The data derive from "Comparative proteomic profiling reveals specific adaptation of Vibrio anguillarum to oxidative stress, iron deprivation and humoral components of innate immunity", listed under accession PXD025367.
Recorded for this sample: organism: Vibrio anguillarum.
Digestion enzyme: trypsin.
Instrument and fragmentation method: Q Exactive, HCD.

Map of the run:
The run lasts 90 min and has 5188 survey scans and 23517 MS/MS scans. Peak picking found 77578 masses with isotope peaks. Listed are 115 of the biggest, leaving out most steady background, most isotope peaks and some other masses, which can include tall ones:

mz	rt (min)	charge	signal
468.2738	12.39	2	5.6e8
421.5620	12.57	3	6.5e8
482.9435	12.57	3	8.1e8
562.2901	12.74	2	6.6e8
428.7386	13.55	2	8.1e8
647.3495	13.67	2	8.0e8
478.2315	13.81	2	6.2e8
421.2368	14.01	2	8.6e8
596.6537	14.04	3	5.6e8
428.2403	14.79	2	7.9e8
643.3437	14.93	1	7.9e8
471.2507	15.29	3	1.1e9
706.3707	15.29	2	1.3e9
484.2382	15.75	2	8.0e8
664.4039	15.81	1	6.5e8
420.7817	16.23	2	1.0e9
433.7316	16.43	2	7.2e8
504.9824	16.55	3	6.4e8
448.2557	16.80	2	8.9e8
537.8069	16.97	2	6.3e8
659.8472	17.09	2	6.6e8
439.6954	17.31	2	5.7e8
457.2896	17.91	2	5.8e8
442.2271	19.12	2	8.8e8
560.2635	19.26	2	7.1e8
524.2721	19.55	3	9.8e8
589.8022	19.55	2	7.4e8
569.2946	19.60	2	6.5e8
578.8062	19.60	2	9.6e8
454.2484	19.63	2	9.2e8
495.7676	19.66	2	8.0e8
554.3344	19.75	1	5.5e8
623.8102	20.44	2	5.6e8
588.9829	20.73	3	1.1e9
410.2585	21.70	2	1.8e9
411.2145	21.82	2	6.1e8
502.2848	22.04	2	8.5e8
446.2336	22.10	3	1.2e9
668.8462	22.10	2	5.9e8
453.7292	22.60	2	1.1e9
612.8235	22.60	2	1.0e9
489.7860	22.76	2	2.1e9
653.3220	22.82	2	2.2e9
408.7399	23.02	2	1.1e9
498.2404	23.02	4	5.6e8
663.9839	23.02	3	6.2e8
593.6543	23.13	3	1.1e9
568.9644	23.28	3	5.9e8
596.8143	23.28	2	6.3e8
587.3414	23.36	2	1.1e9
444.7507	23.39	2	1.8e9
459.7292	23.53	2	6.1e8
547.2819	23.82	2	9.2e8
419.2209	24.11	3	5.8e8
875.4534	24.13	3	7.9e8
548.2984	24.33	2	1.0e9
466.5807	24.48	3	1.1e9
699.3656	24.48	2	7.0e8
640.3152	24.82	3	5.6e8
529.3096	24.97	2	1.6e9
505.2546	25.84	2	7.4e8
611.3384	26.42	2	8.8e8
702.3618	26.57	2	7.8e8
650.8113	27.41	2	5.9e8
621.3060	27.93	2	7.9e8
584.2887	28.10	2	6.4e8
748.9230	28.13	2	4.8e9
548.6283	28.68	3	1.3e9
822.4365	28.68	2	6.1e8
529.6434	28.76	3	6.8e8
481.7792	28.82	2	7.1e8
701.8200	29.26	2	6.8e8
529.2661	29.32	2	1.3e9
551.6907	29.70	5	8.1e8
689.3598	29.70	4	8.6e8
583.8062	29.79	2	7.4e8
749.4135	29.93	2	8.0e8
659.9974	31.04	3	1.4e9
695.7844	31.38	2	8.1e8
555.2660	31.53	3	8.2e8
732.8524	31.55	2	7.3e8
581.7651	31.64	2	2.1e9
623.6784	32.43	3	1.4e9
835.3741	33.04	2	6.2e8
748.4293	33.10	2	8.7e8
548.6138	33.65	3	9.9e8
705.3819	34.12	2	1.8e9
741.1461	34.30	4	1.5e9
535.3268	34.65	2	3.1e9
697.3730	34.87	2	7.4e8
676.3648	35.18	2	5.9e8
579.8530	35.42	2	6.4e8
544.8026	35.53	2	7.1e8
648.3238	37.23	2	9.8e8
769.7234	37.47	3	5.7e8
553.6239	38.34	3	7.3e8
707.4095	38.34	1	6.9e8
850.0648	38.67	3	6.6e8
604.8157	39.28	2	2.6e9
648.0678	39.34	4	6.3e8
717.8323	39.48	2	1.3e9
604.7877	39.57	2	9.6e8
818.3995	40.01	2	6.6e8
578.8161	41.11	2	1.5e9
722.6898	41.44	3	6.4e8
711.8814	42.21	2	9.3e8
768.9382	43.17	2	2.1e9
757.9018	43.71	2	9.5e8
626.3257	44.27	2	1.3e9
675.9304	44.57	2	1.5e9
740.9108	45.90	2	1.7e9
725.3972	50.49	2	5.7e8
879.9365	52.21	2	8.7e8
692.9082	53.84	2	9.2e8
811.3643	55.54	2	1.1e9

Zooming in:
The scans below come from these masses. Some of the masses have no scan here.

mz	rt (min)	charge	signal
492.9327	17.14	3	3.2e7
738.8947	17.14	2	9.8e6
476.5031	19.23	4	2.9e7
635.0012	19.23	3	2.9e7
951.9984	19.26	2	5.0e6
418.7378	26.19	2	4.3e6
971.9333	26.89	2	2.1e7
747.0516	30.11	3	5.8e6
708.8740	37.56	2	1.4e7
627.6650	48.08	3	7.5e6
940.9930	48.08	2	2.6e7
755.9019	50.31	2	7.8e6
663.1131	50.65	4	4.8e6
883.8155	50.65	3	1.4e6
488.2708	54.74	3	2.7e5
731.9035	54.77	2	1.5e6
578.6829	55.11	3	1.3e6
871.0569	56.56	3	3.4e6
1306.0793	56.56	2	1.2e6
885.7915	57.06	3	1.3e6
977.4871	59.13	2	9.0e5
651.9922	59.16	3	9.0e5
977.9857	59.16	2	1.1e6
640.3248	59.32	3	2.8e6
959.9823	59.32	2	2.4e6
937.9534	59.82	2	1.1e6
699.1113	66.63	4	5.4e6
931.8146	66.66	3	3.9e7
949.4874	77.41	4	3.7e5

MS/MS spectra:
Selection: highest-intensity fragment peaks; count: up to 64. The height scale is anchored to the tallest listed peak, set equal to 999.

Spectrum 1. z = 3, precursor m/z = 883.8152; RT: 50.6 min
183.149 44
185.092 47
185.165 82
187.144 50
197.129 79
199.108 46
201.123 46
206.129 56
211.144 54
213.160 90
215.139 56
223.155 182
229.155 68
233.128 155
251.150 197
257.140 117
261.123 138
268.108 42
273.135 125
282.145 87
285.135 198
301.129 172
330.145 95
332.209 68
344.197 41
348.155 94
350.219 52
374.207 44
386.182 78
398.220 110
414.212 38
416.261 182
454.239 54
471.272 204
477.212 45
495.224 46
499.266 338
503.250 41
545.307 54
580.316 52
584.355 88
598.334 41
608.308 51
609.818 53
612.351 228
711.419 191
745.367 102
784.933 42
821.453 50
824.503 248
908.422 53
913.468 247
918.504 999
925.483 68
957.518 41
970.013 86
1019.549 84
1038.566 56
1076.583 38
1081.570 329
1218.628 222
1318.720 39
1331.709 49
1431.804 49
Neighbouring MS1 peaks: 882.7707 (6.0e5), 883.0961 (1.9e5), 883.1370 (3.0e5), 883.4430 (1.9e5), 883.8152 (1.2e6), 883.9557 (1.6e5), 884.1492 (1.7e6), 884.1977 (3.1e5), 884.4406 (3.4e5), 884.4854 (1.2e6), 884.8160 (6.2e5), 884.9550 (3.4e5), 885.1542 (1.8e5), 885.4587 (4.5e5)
Matches:
1. LTFHIVLPYSFLHYPYIEAAVR, 99%
Interpreted peaks:
183.149,int. LP-CO
185.165,int. IV-CO
187.144,a2
197.129,b2-H2O
211.144,int. LP
213.160,int. IV
215.139,b2
223.155,int. HI-CO
233.128,int. PY-CO
251.150,int. HI
257.140,int. FH-CO
261.123,int. PY
273.135,int. HY-CO
285.135,int. FH
301.129,int. HY
330.145,int. PYS-H2O
344.197,b3-H2O
348.155,int. PYS
350.219,int. HIV
374.207,int. LPY
386.182,int. TFH
398.220,int. FHI
414.212,int. LHY
416.261,y4
471.272,a4
495.224,int. PYSF
499.266,b4
503.250,int. PYIE
545.307,y5
584.355,a5
608.308,int. PYSFL
609.818,y10 2+
612.351,b5
711.419,b6
745.367,int. PYSFLH
784.933,b13 2+
821.453,y7
824.503,b7
913.468,y15 2+
918.504,y8
970.013,y16 2+
1019.549,y17 2+
1081.570,y9
1218.628,y10
1318.720,b11
1331.709,y11
1431.804,b12

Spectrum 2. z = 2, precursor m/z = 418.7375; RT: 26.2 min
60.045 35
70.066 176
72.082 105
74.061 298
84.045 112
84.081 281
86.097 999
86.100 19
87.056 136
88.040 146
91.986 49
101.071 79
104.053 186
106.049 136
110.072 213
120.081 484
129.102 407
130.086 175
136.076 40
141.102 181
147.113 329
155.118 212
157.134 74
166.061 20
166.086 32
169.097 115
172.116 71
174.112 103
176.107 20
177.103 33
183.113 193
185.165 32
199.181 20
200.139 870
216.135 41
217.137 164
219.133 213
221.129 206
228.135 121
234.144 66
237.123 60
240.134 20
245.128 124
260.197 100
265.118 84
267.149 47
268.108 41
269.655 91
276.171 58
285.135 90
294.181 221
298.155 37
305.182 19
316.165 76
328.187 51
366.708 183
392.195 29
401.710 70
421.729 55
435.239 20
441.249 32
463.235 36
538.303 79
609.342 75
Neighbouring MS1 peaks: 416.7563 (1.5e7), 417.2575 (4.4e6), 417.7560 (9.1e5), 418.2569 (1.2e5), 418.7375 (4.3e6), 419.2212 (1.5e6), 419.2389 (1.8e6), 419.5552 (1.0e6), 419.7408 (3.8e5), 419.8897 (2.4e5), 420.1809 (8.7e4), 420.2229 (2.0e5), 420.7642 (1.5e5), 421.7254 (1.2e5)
Matches:
1. NIAPFFK, 98%
Interpreted peaks:
70.066,immonium P
84.081,immonium K-NH3
86.097,immonium L/I
87.056,a1
120.081,immonium F
129.102,y1-H2O
130.086,y1-NH3
141.102,int. AP-CO
147.113,y1
169.097,int. AP
200.139,a2
228.135,b2
245.128,int. PF
269.655,y4 2+
276.171,y2-H2O
294.181,y2
316.165,int. APF
392.195,int. PFF
441.249,y3
463.235,int. APFF
538.303,y4
609.342,y5

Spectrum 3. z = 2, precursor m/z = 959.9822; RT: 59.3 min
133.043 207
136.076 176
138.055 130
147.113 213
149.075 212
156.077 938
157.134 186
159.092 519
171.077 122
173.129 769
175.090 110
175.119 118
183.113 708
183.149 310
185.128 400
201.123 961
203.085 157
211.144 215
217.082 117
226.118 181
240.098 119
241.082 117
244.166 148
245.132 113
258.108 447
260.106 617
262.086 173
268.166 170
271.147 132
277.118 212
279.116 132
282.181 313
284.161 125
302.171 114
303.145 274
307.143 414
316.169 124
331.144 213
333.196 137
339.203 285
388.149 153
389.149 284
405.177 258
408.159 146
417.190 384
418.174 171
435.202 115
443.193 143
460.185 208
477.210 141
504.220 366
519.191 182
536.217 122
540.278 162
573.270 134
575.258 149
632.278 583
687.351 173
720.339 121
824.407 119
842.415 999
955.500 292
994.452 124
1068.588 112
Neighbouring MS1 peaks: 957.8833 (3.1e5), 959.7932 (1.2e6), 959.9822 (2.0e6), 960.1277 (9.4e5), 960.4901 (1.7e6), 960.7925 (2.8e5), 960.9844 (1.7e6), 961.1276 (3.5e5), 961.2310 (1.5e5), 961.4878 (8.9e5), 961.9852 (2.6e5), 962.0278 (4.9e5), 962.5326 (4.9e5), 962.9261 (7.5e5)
Matches:
1. LAMQEFMILPIGASNFH, 99%
Interpreted peaks:
156.077,y1
157.134,a2
185.128,b2
268.166,int. PIG
303.145,y2
316.169,b3
331.144,int. AMQ
339.203,int. PIGA
389.149,int. MQE
405.177,int. QEF
408.159,int. EFM
417.190,y3
460.185,int. AMQE
504.220,y4
536.217,int. MQEF
540.278,int. PIGASN
573.270,b5
575.258,y5
632.278,y6
720.339,b6
824.407,y8-H2O
842.415,y8
955.500,y9
1068.588,y10

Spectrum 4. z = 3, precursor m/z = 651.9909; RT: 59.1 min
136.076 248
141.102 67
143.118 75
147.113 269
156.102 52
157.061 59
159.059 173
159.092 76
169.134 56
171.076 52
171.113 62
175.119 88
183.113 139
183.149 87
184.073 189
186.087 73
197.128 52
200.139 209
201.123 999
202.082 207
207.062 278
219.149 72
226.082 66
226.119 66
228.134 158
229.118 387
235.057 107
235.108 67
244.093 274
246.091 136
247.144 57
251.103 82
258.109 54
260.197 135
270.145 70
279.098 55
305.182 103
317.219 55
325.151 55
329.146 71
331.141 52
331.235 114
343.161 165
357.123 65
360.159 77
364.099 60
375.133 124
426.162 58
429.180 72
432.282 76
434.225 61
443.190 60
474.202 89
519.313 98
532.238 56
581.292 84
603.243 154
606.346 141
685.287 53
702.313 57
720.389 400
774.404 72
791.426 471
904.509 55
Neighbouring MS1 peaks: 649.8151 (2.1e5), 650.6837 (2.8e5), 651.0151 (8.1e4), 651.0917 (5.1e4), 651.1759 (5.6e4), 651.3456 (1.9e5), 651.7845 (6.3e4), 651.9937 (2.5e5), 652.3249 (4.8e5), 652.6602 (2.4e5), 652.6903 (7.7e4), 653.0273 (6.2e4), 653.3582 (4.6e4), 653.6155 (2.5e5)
Matches:
1. DLMNEVFSNIANSSTALK, 99%
Interpreted peaks:
147.113,y1
184.073,int. SN-H2O
186.087,int. AN
200.139,int. NI-CO
201.123,a2
202.082,int. SN
219.149,int. VF-CO
226.082,int. NE-H2O
228.134,int. NI
229.118,b2
235.108,int. FS
244.093,int. NE
246.091,int. MN
247.144,int. VF
260.197,y2
325.151,int. NEV-H2O
331.235,y3
343.161,int. NEV
357.123,int. MNE-H2O
360.159,b3
375.133,int. MNE
432.282,y4
474.202,b4
519.313,y5
603.243,b5
606.346,y6
685.287,b6-NH3
702.313,b6
720.389,y7
774.404,y8-NH3
791.426,y8
904.509,y9

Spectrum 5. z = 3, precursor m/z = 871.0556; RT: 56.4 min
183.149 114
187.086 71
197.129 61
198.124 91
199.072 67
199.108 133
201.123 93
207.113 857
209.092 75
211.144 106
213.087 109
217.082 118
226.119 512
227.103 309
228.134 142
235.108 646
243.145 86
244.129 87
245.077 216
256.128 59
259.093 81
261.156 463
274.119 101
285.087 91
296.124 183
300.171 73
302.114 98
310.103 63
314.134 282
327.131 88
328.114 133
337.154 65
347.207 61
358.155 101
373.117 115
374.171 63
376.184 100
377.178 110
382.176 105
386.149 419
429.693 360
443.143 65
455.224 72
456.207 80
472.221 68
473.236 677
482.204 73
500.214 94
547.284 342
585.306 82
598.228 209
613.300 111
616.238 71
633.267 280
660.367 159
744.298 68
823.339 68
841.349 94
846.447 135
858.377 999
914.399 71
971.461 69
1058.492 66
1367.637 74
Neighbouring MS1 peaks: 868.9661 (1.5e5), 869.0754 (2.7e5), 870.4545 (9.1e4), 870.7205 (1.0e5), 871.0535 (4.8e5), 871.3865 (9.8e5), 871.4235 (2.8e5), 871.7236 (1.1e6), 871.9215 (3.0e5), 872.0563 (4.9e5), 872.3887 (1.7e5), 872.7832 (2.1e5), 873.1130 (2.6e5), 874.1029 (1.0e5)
Matches:
1. SFFPESWLWDEESLPQC[+57.0215]PDNK, 90%
Interpreted peaks:
183.149,int. LP-CO
198.124,int. PQ-CO
199.072,int. ES-H2O
199.108,int. PE-CO
201.123,int. SL
207.113,a2
209.092,int. PE-H2O
211.144,int. LP
213.087,int. PD
217.082,int. ES
226.119,int. PQ
227.103,int. PE
235.108,b2
243.145,y2-H2O
244.129,y2-NH3
245.077,int. DE
259.093,int. EE
261.156,y2
274.119,int. SW
296.124,int. PES-H2O
300.171,int. WL
302.114,int. WD
314.134,int. PES
327.131,int. PDN
373.117,int. C[+57.0215]PD
374.171,int. FPE
376.184,y3
382.176,b3
386.149,int. PQC[+57.0215]
429.693,y7 2+
455.224,y4-H2O
456.207,y4-NH3
473.236,y4
500.214,int. PESW
598.228,int. PQC[+57.0215]PD
613.300,int. PESWL
616.238,y5-NH3
633.267,y5
744.298,y6-NH3
841.349,y7-NH3
858.377,y7
971.461,y8
1058.492,y9

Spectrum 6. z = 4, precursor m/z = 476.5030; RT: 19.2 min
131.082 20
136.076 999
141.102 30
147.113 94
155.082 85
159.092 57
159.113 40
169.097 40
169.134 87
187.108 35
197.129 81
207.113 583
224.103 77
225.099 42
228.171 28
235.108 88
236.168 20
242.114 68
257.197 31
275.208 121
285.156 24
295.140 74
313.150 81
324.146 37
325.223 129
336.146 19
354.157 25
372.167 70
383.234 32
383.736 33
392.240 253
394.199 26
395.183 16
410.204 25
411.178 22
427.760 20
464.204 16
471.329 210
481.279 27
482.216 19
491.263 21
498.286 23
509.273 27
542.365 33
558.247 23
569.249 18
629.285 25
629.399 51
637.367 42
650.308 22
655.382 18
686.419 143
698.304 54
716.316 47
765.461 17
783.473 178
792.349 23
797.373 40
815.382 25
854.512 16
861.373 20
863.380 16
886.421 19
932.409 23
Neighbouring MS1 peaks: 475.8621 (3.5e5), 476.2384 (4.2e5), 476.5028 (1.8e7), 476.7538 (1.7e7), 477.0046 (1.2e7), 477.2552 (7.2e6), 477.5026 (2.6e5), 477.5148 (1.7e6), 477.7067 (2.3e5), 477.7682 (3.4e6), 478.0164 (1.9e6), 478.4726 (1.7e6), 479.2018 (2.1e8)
Matches:
1. AYFSHWASVAPGSAPVKK, 99%
Interpreted peaks:
136.076,immonium Y
141.102,int. AP-CO
147.113,y1
155.082,int. PG
159.092,immonium W
159.113,int. SV-CO
169.097,int. AP
169.134,int. PV-CO
187.108,int. SV
197.129,int. PV
207.113,a2
224.103,int. PGS-H2O
225.099,int. SH
228.171,int. VK
235.108,b2
236.168,y4 2+
242.114,int. PGS
257.197,y2-H2O
275.208,y2
313.150,int. APGS
324.146,int. HW
325.223,int. PVK
354.157,int. FSH-H2O
372.167,int. FSH
383.234,y8-H2O 2+
392.240,y8 2+
395.183,int. HWA
410.204,int. PGSAP
411.178,int. SHW
427.760,y9 2+
471.329,y4
482.216,int. SHWA
509.273,int. PGSAPV
542.365,y5
558.247,int. FSHW
629.399,y6
686.419,y7
765.461,y8-H2O
783.473,y8
792.349,b6
854.512,y9
863.380,b7
932.409,b8-H2O

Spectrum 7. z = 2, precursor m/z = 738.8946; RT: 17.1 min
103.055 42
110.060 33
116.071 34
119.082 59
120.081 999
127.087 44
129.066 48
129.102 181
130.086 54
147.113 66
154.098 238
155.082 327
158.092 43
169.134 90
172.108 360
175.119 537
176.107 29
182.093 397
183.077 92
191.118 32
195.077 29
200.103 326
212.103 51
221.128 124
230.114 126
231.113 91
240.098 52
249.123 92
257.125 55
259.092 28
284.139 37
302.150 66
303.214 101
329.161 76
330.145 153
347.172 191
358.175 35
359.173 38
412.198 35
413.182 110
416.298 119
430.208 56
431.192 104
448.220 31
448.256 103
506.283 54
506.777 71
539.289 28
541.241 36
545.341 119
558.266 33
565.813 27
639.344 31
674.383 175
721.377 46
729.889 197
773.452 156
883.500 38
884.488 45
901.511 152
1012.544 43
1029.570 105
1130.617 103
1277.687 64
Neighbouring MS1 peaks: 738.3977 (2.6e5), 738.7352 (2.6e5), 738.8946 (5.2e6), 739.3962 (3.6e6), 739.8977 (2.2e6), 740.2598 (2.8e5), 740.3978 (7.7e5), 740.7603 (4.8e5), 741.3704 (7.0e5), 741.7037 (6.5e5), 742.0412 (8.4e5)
Matches:
1. QAFTQQVEELKR, 99%
Interpreted peaks:
120.081,immonium F
158.092,y1-NH3
172.108,a2
175.119,y1
182.093,b2-H2O
183.077,b2-NH3
200.103,b2
212.103,int. TQ-H2O
221.128,int. FT-CO
230.114,int. TQ
231.113,int. FT-H2O
249.123,int. FT
257.125,int. QQ
259.092,int. EE
303.214,y2
329.161,b3-H2O
330.145,b3-NH3
347.172,b3
358.175,int. TQQ
416.298,y3
430.208,b4-H2O
431.192,b4-NH3
448.220,b4
506.283,y8-H2O 2+
506.777,y8-NH3 2+
545.341,y4
558.266,b5-H2O
565.813,y9 2+
639.344,y10 2+
674.383,y5
729.889,precursor-H2O 2+
773.452,y6
883.500,y7-H2O
884.488,y7-NH3
901.511,y7
1012.544,y8-NH3
1029.570,y8
1130.617,y9
1277.687,y10

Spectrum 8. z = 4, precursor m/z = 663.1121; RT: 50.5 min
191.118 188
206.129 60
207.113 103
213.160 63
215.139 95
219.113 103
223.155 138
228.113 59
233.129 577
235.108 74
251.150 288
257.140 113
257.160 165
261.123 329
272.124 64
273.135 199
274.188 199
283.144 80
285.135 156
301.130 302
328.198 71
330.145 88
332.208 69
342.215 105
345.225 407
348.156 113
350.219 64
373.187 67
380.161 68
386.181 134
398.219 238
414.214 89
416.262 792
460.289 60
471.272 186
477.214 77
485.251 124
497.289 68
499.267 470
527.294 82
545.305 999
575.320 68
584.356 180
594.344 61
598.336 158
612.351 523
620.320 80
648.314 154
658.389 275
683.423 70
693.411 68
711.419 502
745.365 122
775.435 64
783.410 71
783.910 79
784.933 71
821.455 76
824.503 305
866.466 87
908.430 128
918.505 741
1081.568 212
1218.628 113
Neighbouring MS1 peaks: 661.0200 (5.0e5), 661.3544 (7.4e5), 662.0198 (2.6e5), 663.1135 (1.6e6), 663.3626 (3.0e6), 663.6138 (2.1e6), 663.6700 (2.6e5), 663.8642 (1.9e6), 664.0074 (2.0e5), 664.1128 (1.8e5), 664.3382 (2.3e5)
Same neutral mass as scan 1, at another charge and at about the same time. Shared peaks include that scan's b7, b13 2+, y4, y5, y7, y8, y9 and y10.
Matches:
1. LTFHIVLPYSFLHYPYIEAAVR, 99%
Interpreted peaks:
207.113,int. SF-CO
213.160,int. IV
215.139,b2
223.155,int. HI-CO
233.129,int. PY-CO
235.108,int. SF
251.150,int. HI
257.140,int. FH-CO
257.160,y2-NH3
261.123,int. PY
272.124,int. EAA
273.135,int. HY-CO
274.188,y2
285.135,int. FH
301.130,int. HY
328.198,y3-NH3
330.145,int. PYS-H2O
345.225,y3
348.156,int. PYS
350.219,int. HIV
386.181,int. TFH
398.219,int. FHI
414.214,int. LHY
416.262,y4
471.272,a4
485.251,int. SFLH
497.289,int. FHIV
499.267,b4
527.294,y5-H2O
545.305,y5
584.356,a5
594.344,b5-H2O
612.351,b5
658.389,y6
683.423,a6
693.411,b6-H2O
711.419,b6
745.365,int. PYSFLH
783.410,y13 2+
783.910,y13 2+ 13C
784.933,b13 2+
821.455,y7
824.503,b7
866.466,b14 2+
918.505,y8
1081.568,y9
1218.628,y10

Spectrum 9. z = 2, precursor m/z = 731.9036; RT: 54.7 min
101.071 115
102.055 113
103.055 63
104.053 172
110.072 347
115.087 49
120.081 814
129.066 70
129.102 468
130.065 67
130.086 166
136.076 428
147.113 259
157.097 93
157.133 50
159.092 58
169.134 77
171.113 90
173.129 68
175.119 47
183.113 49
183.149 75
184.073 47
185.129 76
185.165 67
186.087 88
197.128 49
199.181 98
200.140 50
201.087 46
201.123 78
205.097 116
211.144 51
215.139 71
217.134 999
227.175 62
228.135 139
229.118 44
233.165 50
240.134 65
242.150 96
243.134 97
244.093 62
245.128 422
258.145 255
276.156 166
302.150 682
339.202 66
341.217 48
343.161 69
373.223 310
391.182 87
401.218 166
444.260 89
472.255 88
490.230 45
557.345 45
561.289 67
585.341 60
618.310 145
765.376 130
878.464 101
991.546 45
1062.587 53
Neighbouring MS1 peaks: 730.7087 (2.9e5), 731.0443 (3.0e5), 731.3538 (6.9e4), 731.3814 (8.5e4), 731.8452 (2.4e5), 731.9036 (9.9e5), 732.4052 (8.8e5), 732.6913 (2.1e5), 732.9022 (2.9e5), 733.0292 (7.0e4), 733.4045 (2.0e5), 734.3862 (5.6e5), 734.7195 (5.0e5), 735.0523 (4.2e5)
Matches:
1. PFGVALLFGGLDEK, 90%
Interpreted peaks:
102.055,immonium E
120.081,immonium F
129.102,y1-H2O
130.086,y1-NH3
147.113,y1
157.097,int. GV
157.133,int. AL-CO
171.113,int. VA
185.129,int. AL
199.181,int. LL-CO
201.123,int. LD-CO
205.097,int. FG
217.134,a2
227.175,int. LL
228.135,int. GVA
229.118,int. LD
245.128,b2
258.145,y2-H2O
276.156,y2
302.150,b3
341.217,int. GVAL
343.161,int. GGLD
373.223,a4
391.182,y3
401.218,b4
444.260,a5
472.255,b5
557.345,a6
561.289,y5
585.341,b6
618.310,y6
765.376,y7
878.464,y8
991.546,y9
1062.587,y10

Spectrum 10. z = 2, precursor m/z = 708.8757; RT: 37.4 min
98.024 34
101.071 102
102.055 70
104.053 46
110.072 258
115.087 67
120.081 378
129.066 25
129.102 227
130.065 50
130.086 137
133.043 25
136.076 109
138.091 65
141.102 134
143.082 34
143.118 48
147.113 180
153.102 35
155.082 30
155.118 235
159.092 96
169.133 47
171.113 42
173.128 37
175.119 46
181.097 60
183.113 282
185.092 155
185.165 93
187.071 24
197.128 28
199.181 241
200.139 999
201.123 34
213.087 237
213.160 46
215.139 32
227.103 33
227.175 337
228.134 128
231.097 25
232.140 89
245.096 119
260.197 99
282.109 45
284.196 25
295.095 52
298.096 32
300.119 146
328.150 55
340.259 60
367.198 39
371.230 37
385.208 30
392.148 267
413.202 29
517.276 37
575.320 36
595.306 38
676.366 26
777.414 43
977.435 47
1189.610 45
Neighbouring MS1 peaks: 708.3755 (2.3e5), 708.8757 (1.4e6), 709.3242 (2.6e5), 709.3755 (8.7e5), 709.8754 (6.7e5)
Matches:
1. NLPDSLTTWEIK, 99%
Interpreted peaks:
102.055,immonium E
129.102,y1-H2O
130.086,y1-NH3
147.113,y1
159.092,immonium W
200.139,a2
228.134,b2
260.197,y2
282.109,int. PDS-H2O
300.119,int. PDS
371.230,y3-H2O
413.202,int. LPDS
575.320,y4
595.306,y10 2+
676.366,y5
777.414,y6
1189.610,y10

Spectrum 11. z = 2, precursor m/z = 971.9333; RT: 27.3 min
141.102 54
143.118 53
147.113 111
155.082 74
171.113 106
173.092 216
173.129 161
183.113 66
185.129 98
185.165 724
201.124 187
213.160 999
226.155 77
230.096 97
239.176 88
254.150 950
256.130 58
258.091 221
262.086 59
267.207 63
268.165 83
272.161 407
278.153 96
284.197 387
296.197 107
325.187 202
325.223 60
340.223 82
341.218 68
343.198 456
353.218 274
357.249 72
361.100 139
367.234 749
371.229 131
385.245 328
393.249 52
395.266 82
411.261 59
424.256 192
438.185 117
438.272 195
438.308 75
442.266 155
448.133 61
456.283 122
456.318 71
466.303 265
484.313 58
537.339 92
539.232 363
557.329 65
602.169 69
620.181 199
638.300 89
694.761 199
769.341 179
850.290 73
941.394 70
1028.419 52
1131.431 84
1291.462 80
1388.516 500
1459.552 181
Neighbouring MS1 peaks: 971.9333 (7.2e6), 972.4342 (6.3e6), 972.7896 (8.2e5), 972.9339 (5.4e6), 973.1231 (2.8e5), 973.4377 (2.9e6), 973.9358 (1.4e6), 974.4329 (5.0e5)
Matches: none found

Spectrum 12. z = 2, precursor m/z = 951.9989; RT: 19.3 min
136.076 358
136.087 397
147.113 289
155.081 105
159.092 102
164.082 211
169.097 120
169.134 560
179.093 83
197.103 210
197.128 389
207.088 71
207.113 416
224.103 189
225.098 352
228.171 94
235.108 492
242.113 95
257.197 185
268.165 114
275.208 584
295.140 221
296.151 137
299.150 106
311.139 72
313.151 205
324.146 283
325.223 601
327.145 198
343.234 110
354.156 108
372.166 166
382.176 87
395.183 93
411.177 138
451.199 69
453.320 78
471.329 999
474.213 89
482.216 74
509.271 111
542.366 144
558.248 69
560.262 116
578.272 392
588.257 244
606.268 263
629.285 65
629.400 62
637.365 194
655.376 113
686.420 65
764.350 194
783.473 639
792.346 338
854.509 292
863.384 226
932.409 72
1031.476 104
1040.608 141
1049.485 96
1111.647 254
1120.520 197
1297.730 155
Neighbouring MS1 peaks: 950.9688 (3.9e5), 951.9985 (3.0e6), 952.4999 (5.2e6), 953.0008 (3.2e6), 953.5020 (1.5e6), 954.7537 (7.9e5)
Same neutral mass as scan 6, in a different charge state and at about the same time. Shared peaks include scan 6's y1, y2, y4, y5, y6, y7, y8 and y9.
Matches:
1. AYFSHWASVAPGSAPVKK, 99%
Interpreted peaks:
136.076,immonium Y
147.113,y1
155.081,int. PG
159.092,immonium W
169.097,int. AP
169.134,int. PV-CO
197.103,int. SH-CO
197.128,int. PV
207.088,int. SH-H2O
207.113,a2
224.103,int. PGS-H2O
225.098,int. SH
228.171,int. VK
235.108,b2
242.113,int. PGS
257.197,y2-H2O
268.165,int. VAP
275.208,y2
296.151,int. HW-CO
311.139,int. YF
313.151,int. APGS
324.146,int. HW
325.223,int. PVK
354.156,int. FSH-H2O
372.166,int. FSH
382.176,b3
395.183,int. HWA
411.177,int. SHW
451.199,b4-H2O
453.320,y4-H2O
471.329,y4
482.216,int. SHWA
509.271,int. PGSAPV
542.366,y5
558.248,int. FSHW
578.272,a5
588.257,b5-H2O
606.268,b5
629.400,y6
686.420,y7
764.350,a6
783.473,y8
792.346,b6
854.509,y9
863.384,b7
932.409,b8-H2O
1031.476,b9-H2O
1040.608,y11
1049.485,b9
1111.647,y12
1120.520,b10
1297.730,y13

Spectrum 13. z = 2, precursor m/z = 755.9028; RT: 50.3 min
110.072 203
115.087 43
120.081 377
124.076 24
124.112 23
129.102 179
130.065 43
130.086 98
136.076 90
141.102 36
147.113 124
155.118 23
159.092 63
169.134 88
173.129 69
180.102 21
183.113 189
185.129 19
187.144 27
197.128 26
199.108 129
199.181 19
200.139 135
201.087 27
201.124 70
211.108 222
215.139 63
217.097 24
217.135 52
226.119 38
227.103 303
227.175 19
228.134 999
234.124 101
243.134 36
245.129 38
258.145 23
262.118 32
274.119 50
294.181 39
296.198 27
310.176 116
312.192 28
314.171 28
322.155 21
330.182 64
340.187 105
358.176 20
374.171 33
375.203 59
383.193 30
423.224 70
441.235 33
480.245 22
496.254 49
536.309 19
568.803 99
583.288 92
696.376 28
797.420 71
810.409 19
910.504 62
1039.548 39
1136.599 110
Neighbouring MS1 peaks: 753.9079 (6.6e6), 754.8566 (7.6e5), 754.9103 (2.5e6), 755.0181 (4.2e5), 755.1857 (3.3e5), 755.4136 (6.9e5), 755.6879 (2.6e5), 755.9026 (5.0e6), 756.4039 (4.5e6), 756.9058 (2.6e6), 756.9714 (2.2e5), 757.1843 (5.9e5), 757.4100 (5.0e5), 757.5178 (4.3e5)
Matches:
1. INFPEITLSWYK, 99%
Interpreted peaks:
120.081,immonium F
129.102,y1-H2O
130.086,y1-NH3
136.076,immonium Y
147.113,y1
159.092,immonium W
173.129,int. LS-CO
183.113,int. LS-H2O
187.144,int. IT-CO
197.128,int. IT-H2O
199.108,int. PE-CO
200.139,a2
201.124,int. LS
211.108,b2-NH3
215.139,int. IT
217.135,int. FP-CO
227.103,int. PE
228.134,b2
234.124,int. NF-CO
243.134,int. EI
245.129,int. FP
262.118,int. NF
274.119,int. SW
310.176,y2
340.187,int. PEI
358.176,b3-NH3
374.171,int. FPE
375.203,b3
441.235,int. PEIT
496.254,y3
568.803,y9 2+
583.288,y4
696.376,y5
797.420,y6
910.504,y7
1039.548,y8
1136.599,y9

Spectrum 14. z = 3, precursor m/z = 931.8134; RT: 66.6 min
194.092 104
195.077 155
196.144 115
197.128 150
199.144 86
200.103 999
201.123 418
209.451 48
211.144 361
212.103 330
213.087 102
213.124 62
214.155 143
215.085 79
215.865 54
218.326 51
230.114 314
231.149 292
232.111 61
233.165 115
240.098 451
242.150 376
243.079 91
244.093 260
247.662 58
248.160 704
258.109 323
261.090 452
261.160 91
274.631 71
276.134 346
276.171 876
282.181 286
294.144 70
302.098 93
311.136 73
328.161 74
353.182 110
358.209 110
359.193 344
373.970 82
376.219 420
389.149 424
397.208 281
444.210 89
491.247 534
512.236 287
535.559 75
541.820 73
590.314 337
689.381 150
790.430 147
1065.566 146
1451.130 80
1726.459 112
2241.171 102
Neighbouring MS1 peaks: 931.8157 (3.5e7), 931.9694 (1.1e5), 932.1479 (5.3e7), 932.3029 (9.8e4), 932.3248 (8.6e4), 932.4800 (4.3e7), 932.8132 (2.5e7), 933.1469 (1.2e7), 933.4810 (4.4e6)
Matches:
1. FKPLADDLQAQMEQLFQTVVDQTK, 90%
Interpreted peaks:
248.160,y2
276.171,b2
282.181,int. PLA
302.098,int. ADD
328.161,int. QAQ
358.209,y3-H2O
359.193,y3-NH3
376.219,y3
389.149,int. QME
397.208,int. PLAD
444.210,int. VDQT
491.247,y4
512.236,int. PLADD
590.314,y5
689.381,y6
790.430,y7
1065.566,y9

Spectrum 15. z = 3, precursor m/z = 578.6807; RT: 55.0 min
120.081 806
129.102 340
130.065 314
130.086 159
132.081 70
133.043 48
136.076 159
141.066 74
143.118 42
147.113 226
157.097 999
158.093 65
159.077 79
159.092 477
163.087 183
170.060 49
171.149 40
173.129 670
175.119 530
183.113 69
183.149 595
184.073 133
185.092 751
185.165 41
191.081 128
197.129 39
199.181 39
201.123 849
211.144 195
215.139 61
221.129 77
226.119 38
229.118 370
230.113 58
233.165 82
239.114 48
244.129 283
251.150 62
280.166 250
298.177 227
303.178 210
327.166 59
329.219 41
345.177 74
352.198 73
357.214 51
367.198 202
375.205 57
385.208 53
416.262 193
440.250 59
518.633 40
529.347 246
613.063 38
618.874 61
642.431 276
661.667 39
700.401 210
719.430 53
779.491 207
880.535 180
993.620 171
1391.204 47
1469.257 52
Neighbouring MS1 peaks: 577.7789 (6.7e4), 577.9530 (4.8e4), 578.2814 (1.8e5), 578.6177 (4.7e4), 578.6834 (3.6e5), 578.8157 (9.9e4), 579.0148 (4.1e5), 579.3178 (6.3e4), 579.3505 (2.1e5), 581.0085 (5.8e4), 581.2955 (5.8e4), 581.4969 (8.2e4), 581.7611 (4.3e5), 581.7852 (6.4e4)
Matches:
1. SPISISGVLTHLLLGAR, 99%
Interpreted peaks:
157.097,a2
158.093,y1-NH3
175.119,y1
185.092,b2
226.119,int. SGV-H2O
244.129,int. SGV
280.166,b3-H2O
298.177,b3
303.178,y3
345.177,int. SISG
352.198,int. LTH
357.214,a4
367.198,b4-H2O
385.208,b4
416.262,y4
529.347,y5
618.874,y12 2+
642.431,y6
779.491,y7
880.535,y8
993.620,y9

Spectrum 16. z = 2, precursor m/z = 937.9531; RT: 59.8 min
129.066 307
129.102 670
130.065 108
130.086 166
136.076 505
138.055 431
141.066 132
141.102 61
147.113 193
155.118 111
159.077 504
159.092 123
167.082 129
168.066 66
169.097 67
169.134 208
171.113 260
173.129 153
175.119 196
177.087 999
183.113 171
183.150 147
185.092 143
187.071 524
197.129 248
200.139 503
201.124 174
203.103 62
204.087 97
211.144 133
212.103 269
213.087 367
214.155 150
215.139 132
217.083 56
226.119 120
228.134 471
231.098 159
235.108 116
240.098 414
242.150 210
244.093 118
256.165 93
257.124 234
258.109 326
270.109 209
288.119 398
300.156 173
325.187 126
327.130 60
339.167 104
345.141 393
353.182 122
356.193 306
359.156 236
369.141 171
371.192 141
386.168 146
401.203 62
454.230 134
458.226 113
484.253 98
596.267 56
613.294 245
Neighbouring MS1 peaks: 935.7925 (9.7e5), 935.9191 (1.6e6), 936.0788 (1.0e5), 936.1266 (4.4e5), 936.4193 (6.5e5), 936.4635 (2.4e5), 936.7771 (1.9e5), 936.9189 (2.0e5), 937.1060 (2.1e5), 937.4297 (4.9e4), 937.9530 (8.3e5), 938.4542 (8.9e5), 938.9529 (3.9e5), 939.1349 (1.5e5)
Matches:
1. NLQQEISDLTEQIGETG, 80%
Interpreted peaks:
159.077,y2-H2O
177.087,y2
200.139,a2
228.134,b2
288.119,y3-H2O
300.156,int. IGE
339.167,b3-NH3
345.141,y4-H2O
353.182,int. QEI-H2O
356.193,b3
359.156,int. TEQ
371.192,int. QEI
386.168,int. QQE
401.203,int. IGET
458.226,y5-H2O
484.253,b4
596.267,b5-NH3
613.294,b5

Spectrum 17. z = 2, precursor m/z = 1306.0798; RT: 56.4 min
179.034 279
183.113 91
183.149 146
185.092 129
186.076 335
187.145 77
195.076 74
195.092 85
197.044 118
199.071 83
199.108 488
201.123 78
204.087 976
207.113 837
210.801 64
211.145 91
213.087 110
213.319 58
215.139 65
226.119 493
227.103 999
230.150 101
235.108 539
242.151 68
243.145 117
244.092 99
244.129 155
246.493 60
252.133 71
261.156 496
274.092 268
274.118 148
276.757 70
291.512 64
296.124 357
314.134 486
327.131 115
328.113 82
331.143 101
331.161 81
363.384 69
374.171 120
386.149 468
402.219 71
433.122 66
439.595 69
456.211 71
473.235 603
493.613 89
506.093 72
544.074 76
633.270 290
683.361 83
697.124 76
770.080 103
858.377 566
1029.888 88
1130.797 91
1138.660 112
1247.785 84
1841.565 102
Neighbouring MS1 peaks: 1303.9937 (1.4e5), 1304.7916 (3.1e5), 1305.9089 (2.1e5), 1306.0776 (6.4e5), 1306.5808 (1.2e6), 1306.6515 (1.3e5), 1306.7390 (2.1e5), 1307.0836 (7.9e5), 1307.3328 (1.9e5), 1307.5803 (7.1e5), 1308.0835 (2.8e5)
The same neutral mass as scan 5, at another charge and at about the same time. The peaks in common include scan 5's b2, y2, y4, y5 and y7.
Matches:
1. SFFPESWLWDEESLPQC[+57.0215]PDNK, 90%
Interpreted peaks:
207.113,a2
235.108,b2
243.145,y2-H2O
244.129,y2-NH3
261.156,y2
296.124,int. PES-H2O
314.134,int. PES
327.131,int. PDN
374.171,int. FPE
386.149,int. PQC[+57.0215]
456.211,y4-NH3
473.235,y4
633.270,y5
858.377,y7

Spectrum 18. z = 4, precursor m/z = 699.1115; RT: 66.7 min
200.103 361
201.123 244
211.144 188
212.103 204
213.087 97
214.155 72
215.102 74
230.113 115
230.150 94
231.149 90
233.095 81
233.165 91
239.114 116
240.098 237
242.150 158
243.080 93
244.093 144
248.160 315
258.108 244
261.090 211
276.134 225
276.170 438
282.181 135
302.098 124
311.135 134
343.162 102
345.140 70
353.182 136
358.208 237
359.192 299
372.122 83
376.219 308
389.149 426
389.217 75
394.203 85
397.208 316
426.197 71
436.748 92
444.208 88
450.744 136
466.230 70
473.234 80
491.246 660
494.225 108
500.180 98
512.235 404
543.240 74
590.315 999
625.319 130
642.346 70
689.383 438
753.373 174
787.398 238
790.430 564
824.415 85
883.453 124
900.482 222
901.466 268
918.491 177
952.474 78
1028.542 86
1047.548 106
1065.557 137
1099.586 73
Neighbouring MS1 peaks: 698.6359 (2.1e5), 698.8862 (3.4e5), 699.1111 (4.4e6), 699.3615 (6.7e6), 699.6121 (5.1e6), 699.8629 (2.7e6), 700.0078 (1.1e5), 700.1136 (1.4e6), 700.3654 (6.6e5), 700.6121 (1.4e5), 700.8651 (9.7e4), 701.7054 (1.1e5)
The same neutral mass as scan 14, in a different charge state and at about the same time. Shared peaks include that scan's b2, y2, y3, y4, y5, y6, y7 and y9.
Matches:
1. FKPLADDLQAQMEQLFQTVVDQTK, 99%
Interpreted peaks:
200.103,int. QA
201.123,int. TV
211.144,int. PL
212.103,int. QT-H2O
214.155,int. LQ-CO
215.102,int. VD
230.113,int. QT
230.150,y2-H2O
233.095,int. ME-CO
240.098,int. EQ-H2O
242.150,int. LQ
243.080,int. ME-H2O
244.093,int. DQ
248.160,y2
258.108,int. EQ
261.090,int. ME
276.134,int. FQ
276.170,b2
282.181,int. PLA
302.098,int. ADD
343.162,int. VDQ
345.140,int. DQT
358.208,y3-H2O
359.192,y3-NH3
376.219,y3
389.149,int. QME
389.217,int. QLF
394.203,b7 2+
397.208,int. PLAD
444.208,int. VDQT
450.744,b8 2+
473.234,y4-H2O
491.246,y4
512.235,int. PLADD
590.315,y5
625.319,int. PLADDL
689.383,y6
787.398,b7
790.430,y7
900.482,b8
901.466,y8-NH3
918.491,y8
1028.542,b9
1047.548,y9-H2O
1065.557,y9
1099.586,b10

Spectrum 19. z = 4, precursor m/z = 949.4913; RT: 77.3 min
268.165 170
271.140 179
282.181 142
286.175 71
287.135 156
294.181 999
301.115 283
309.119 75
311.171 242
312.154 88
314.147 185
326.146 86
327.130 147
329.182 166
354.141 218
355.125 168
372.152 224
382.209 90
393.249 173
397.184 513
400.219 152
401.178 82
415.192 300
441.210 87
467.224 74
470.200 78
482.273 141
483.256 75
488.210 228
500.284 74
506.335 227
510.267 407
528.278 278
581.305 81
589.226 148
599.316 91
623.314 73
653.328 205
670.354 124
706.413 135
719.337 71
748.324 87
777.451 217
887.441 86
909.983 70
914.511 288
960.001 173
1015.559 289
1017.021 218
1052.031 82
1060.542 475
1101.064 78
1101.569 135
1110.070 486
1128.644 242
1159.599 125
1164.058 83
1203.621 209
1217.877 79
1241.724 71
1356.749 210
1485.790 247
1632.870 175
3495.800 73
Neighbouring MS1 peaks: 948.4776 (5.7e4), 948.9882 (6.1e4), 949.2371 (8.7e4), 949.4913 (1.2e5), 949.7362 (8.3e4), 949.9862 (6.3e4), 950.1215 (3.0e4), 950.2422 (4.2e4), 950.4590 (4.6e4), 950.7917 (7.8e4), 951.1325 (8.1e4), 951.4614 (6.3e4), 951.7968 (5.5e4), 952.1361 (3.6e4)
Matches:
1. AQNTIAASFANGELSVVSNTNAFEDILTHAAELVFK isolated at M+2, 80%
2. AQNTIAASFAN[+0.9840]GELSVVSNTNAFEDILTHAAELVFK isolated at M+1, 20%
Deamidation and a 13C precursor both add about 1 Da.
Interpreted peaks, assuming the first:
268.165,int. TIA-H2O
286.175,int. TIA
287.135,int. TNA
294.181,y2
301.115,int. NGE
311.171,int. NTI-H2O
314.147,b3
329.182,int. NTI
372.152,int. ANGE
393.249,y3
397.184,b4-H2O
400.219,int. NTIA
401.178,int. NTNA
415.192,b4
500.284,a5
506.335,y4
510.267,b5-H2O
528.278,b5
581.305,b6-H2O
599.316,b6
653.328,b7-NH3
670.354,b7
706.413,y6
777.451,y7
914.511,y8
960.001,y17 2+
1015.559,y9
1017.021,y18 2+
1052.031,y19-NH3 2+
1060.542,y19 2+
1101.064,y20-H2O 2+
1101.569,y20-NH3 2+
1110.070,y20 2+
1128.644,y10
1159.599,y21 2+
1241.724,y11
1356.749,y12
1485.790,y13
1632.870,y14

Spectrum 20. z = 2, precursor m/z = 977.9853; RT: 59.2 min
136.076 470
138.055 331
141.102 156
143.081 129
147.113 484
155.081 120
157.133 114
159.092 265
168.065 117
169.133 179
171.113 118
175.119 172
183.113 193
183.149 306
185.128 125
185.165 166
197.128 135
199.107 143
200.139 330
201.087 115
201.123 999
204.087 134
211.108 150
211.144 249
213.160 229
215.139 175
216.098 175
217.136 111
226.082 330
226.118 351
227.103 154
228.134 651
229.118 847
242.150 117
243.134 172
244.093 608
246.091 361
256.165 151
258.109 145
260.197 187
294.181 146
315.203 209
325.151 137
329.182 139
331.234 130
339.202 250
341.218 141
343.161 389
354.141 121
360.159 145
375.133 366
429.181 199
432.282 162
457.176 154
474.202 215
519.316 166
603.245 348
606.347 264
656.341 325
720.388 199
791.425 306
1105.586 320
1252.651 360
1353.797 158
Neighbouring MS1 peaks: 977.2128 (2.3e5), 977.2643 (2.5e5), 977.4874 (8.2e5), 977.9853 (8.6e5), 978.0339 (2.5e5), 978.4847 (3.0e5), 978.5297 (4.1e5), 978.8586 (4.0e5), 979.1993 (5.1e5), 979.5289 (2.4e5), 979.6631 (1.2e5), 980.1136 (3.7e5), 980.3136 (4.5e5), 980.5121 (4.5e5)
Matches:
1. DLMNEVFSNIANSSTALK isolated at M+1, 99%
Interpreted peaks:
147.113,y1
201.123,a2
211.108,b2-H2O
229.118,b2
260.197,y2
325.151,int. NEV-H2O
331.234,y3
343.161,int. NEV
360.159,b3
375.133,int. MNE
432.282,y4
457.176,b4-NH3
474.202,b4
519.316,y5
603.245,b5
606.347,y6
720.388,y7
791.425,y8
1105.586,y11
1252.651,y12

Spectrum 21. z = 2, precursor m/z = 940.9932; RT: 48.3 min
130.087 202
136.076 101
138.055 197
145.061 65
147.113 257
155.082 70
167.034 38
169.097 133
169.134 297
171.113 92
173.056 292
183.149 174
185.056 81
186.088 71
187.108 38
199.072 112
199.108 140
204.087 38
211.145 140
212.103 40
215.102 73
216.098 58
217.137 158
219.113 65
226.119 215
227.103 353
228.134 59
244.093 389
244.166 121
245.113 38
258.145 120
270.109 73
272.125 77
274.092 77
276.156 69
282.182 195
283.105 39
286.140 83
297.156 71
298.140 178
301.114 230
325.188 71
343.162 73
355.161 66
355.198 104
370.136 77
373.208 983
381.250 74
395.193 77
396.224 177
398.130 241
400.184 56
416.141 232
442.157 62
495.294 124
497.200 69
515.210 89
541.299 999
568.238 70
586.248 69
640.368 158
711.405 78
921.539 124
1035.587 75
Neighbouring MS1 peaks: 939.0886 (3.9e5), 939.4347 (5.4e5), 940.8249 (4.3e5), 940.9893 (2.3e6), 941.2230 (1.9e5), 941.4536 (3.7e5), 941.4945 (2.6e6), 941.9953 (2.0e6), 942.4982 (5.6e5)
Matches:
1. DGAGDVAFINPLAVPAPEK, 99%
Interpreted peaks:
130.087,y1-NH3
145.061,a2
147.113,y1
169.097,int. PA
171.113,int. VA
173.056,b2
183.149,int. PL-CO
186.088,int. GAG
187.108,int. DV-CO
199.108,int. PE-CO
211.145,int. PL
212.103,int. NP
215.102,int. DV
216.098,a3
219.113,int. AF
227.103,int. PE
228.134,int. IN
244.093,b3
258.145,y2-H2O
272.125,int. GDV
276.156,y2
282.182,int. PLA
283.105,b4-H2O
286.140,int. DVA
298.140,int. APE
301.114,b4
325.188,int. INP
343.162,int. AGDV
355.198,y3-H2O
373.208,y3
381.250,int. PLAV
395.193,int. PAPE
396.224,int. NPLA
398.130,b5-H2O
416.141,b5
497.200,b6-H2O
515.210,b6
541.299,y5
568.238,b7-H2O
586.248,b7
640.368,y6
711.405,y7
921.539,y9
1035.587,y10

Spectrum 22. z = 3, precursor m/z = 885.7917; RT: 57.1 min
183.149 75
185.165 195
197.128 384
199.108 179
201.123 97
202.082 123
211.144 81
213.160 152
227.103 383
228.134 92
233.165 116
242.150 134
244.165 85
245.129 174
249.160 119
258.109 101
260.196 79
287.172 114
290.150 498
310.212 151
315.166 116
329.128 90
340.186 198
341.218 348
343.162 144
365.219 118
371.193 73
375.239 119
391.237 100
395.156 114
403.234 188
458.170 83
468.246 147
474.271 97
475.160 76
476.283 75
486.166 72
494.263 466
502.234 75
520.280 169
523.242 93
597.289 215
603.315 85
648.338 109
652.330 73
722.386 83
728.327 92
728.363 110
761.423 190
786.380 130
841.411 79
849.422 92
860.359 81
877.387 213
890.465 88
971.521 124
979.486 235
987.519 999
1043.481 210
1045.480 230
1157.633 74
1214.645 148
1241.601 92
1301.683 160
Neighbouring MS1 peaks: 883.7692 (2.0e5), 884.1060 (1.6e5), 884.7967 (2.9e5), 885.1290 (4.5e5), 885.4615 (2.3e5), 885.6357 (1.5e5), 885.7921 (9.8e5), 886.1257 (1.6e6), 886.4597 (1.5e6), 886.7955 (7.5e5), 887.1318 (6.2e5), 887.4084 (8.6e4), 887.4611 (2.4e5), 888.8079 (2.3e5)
Matches:
1. AAFIAENC[+57.0215]PAPVLSGGLPELQEMLK, 99%
Interpreted peaks:
202.082,int. SGG
228.134,int. GGL
260.196,y2
290.150,b3
310.212,int. PVL
315.166,int. LSGG
329.128,int. C[+57.0215]PA
340.186,int. LPE
365.219,int. PAPV
371.193,int. ELQ
375.239,a4
391.237,y3
403.234,b4
468.246,int. PELQ
474.271,b5
475.160,int. AENC[+57.0215]
494.263,y8 2+
502.234,int. LQEM
520.280,y4
597.289,int. PELQE
603.315,b6
648.338,y5
728.327,int. PELQEM
761.423,y6
860.359,b8-NH3
877.387,b8
890.465,y7
987.519,y8
1045.480,b10
1157.633,y10
1214.645,y11
1241.601,b12
1301.683,y12

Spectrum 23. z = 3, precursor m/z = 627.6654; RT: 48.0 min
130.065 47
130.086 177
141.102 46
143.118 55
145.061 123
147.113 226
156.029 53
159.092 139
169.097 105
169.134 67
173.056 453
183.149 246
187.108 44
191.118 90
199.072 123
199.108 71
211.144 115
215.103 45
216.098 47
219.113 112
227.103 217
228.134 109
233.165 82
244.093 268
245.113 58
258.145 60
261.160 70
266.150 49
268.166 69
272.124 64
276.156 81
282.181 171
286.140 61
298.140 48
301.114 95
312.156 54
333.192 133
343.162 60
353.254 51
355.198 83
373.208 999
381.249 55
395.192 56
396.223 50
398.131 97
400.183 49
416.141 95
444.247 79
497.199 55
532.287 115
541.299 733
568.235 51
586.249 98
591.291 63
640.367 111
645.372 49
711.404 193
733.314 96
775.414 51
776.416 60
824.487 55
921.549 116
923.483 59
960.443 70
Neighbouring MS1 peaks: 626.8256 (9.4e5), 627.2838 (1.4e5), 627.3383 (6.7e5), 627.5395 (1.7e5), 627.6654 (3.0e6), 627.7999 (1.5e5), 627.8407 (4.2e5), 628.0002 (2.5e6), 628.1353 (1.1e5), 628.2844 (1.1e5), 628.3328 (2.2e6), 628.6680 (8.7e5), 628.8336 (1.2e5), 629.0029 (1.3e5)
Same neutral mass as scan 21, at another charge and at about the same time. Shared peaks include that scan's b7, y1, y2, y3, y5, y6, y7 and y9.
Matches:
1. DGAGDVAFINPLAVPAPEK, 99%
Interpreted peaks:
130.086,y1-NH3
141.102,int. PA-CO
145.061,a2
147.113,y1
169.097,int. PA
173.056,b2
183.149,int. PL-CO
187.108,y3 2+
191.118,int. AF-CO
199.108,int. PE-CO
211.144,int. PL
215.103,int. DV
216.098,a3
219.113,int. AF
227.103,int. PE
228.134,int. IN
233.165,int. FI-CO
244.093,b3
258.145,y2-H2O
261.160,int. FI
266.150,int. PAP
268.166,int. AVP
272.124,int. GDV
276.156,y2
282.181,int. PLA
286.140,int. DVA
298.140,int. APE
301.114,b4
343.162,int. AGDV
355.198,y3-H2O
373.208,y3
381.249,int. PLAV
395.192,int. PAPE
396.223,int. NPLA
398.131,b5-H2O
416.141,b5
444.247,y4
497.199,b6-H2O
541.299,y5
568.235,b7-H2O
586.249,b7
640.367,y6
711.404,y7
733.314,b8
824.487,y8
921.549,y9
960.443,b10

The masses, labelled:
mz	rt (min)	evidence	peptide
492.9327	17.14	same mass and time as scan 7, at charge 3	QAFTQQVEELKR
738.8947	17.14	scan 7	QAFTQQVEELKR
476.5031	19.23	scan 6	AYFSHWASVAPGSAPVKK
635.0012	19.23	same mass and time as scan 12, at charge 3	AYFSHWASVAPGSAPVKK
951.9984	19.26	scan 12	AYFSHWASVAPGSAPVKK
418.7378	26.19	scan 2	NIAPFFK
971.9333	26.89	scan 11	no label
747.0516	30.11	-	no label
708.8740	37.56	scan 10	NLPDSLTTWEIK
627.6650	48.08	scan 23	DGAGDVAFINPLAVPAPEK
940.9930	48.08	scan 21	DGAGDVAFINPLAVPAPEK
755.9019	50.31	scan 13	INFPEITLSWYK
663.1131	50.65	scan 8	LTFHIVLPYSFLHYPYIEAAVR
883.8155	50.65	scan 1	LTFHIVLPYSFLHYPYIEAAVR
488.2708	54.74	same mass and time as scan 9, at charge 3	PFGVALLFGGLDEK
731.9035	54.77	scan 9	PFGVALLFGGLDEK
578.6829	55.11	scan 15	SPISISGVLTHLLLGAR
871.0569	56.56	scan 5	SFFPESWLWDEESLPQC[+57.0215]PDNK
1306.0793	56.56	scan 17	SFFPESWLWDEESLPQC[+57.0215]PDNK
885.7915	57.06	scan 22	AAFIAENC[+57.0215]PAPVLSGGLPELQEMLK
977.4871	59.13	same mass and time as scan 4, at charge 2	DLMNEVFSNIANSSTALK
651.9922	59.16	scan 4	DLMNEVFSNIANSSTALK
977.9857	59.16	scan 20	DLMNEVFSNIANSSTALK isolated at M+1
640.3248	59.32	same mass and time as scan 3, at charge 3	LAMQEFMILPIGASNFH
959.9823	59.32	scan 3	LAMQEFMILPIGASNFH
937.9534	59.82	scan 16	NLQQEISDLTEQIGETG (uncertain)
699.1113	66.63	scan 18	FKPLADDLQAQMEQLFQTVVDQTK
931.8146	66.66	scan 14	FKPLADDLQAQMEQLFQTVVDQTK
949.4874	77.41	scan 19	AQNTIAASFANGELSVVSNTNAFEDILTHAAELVFK isolated at M+2 (uncertain)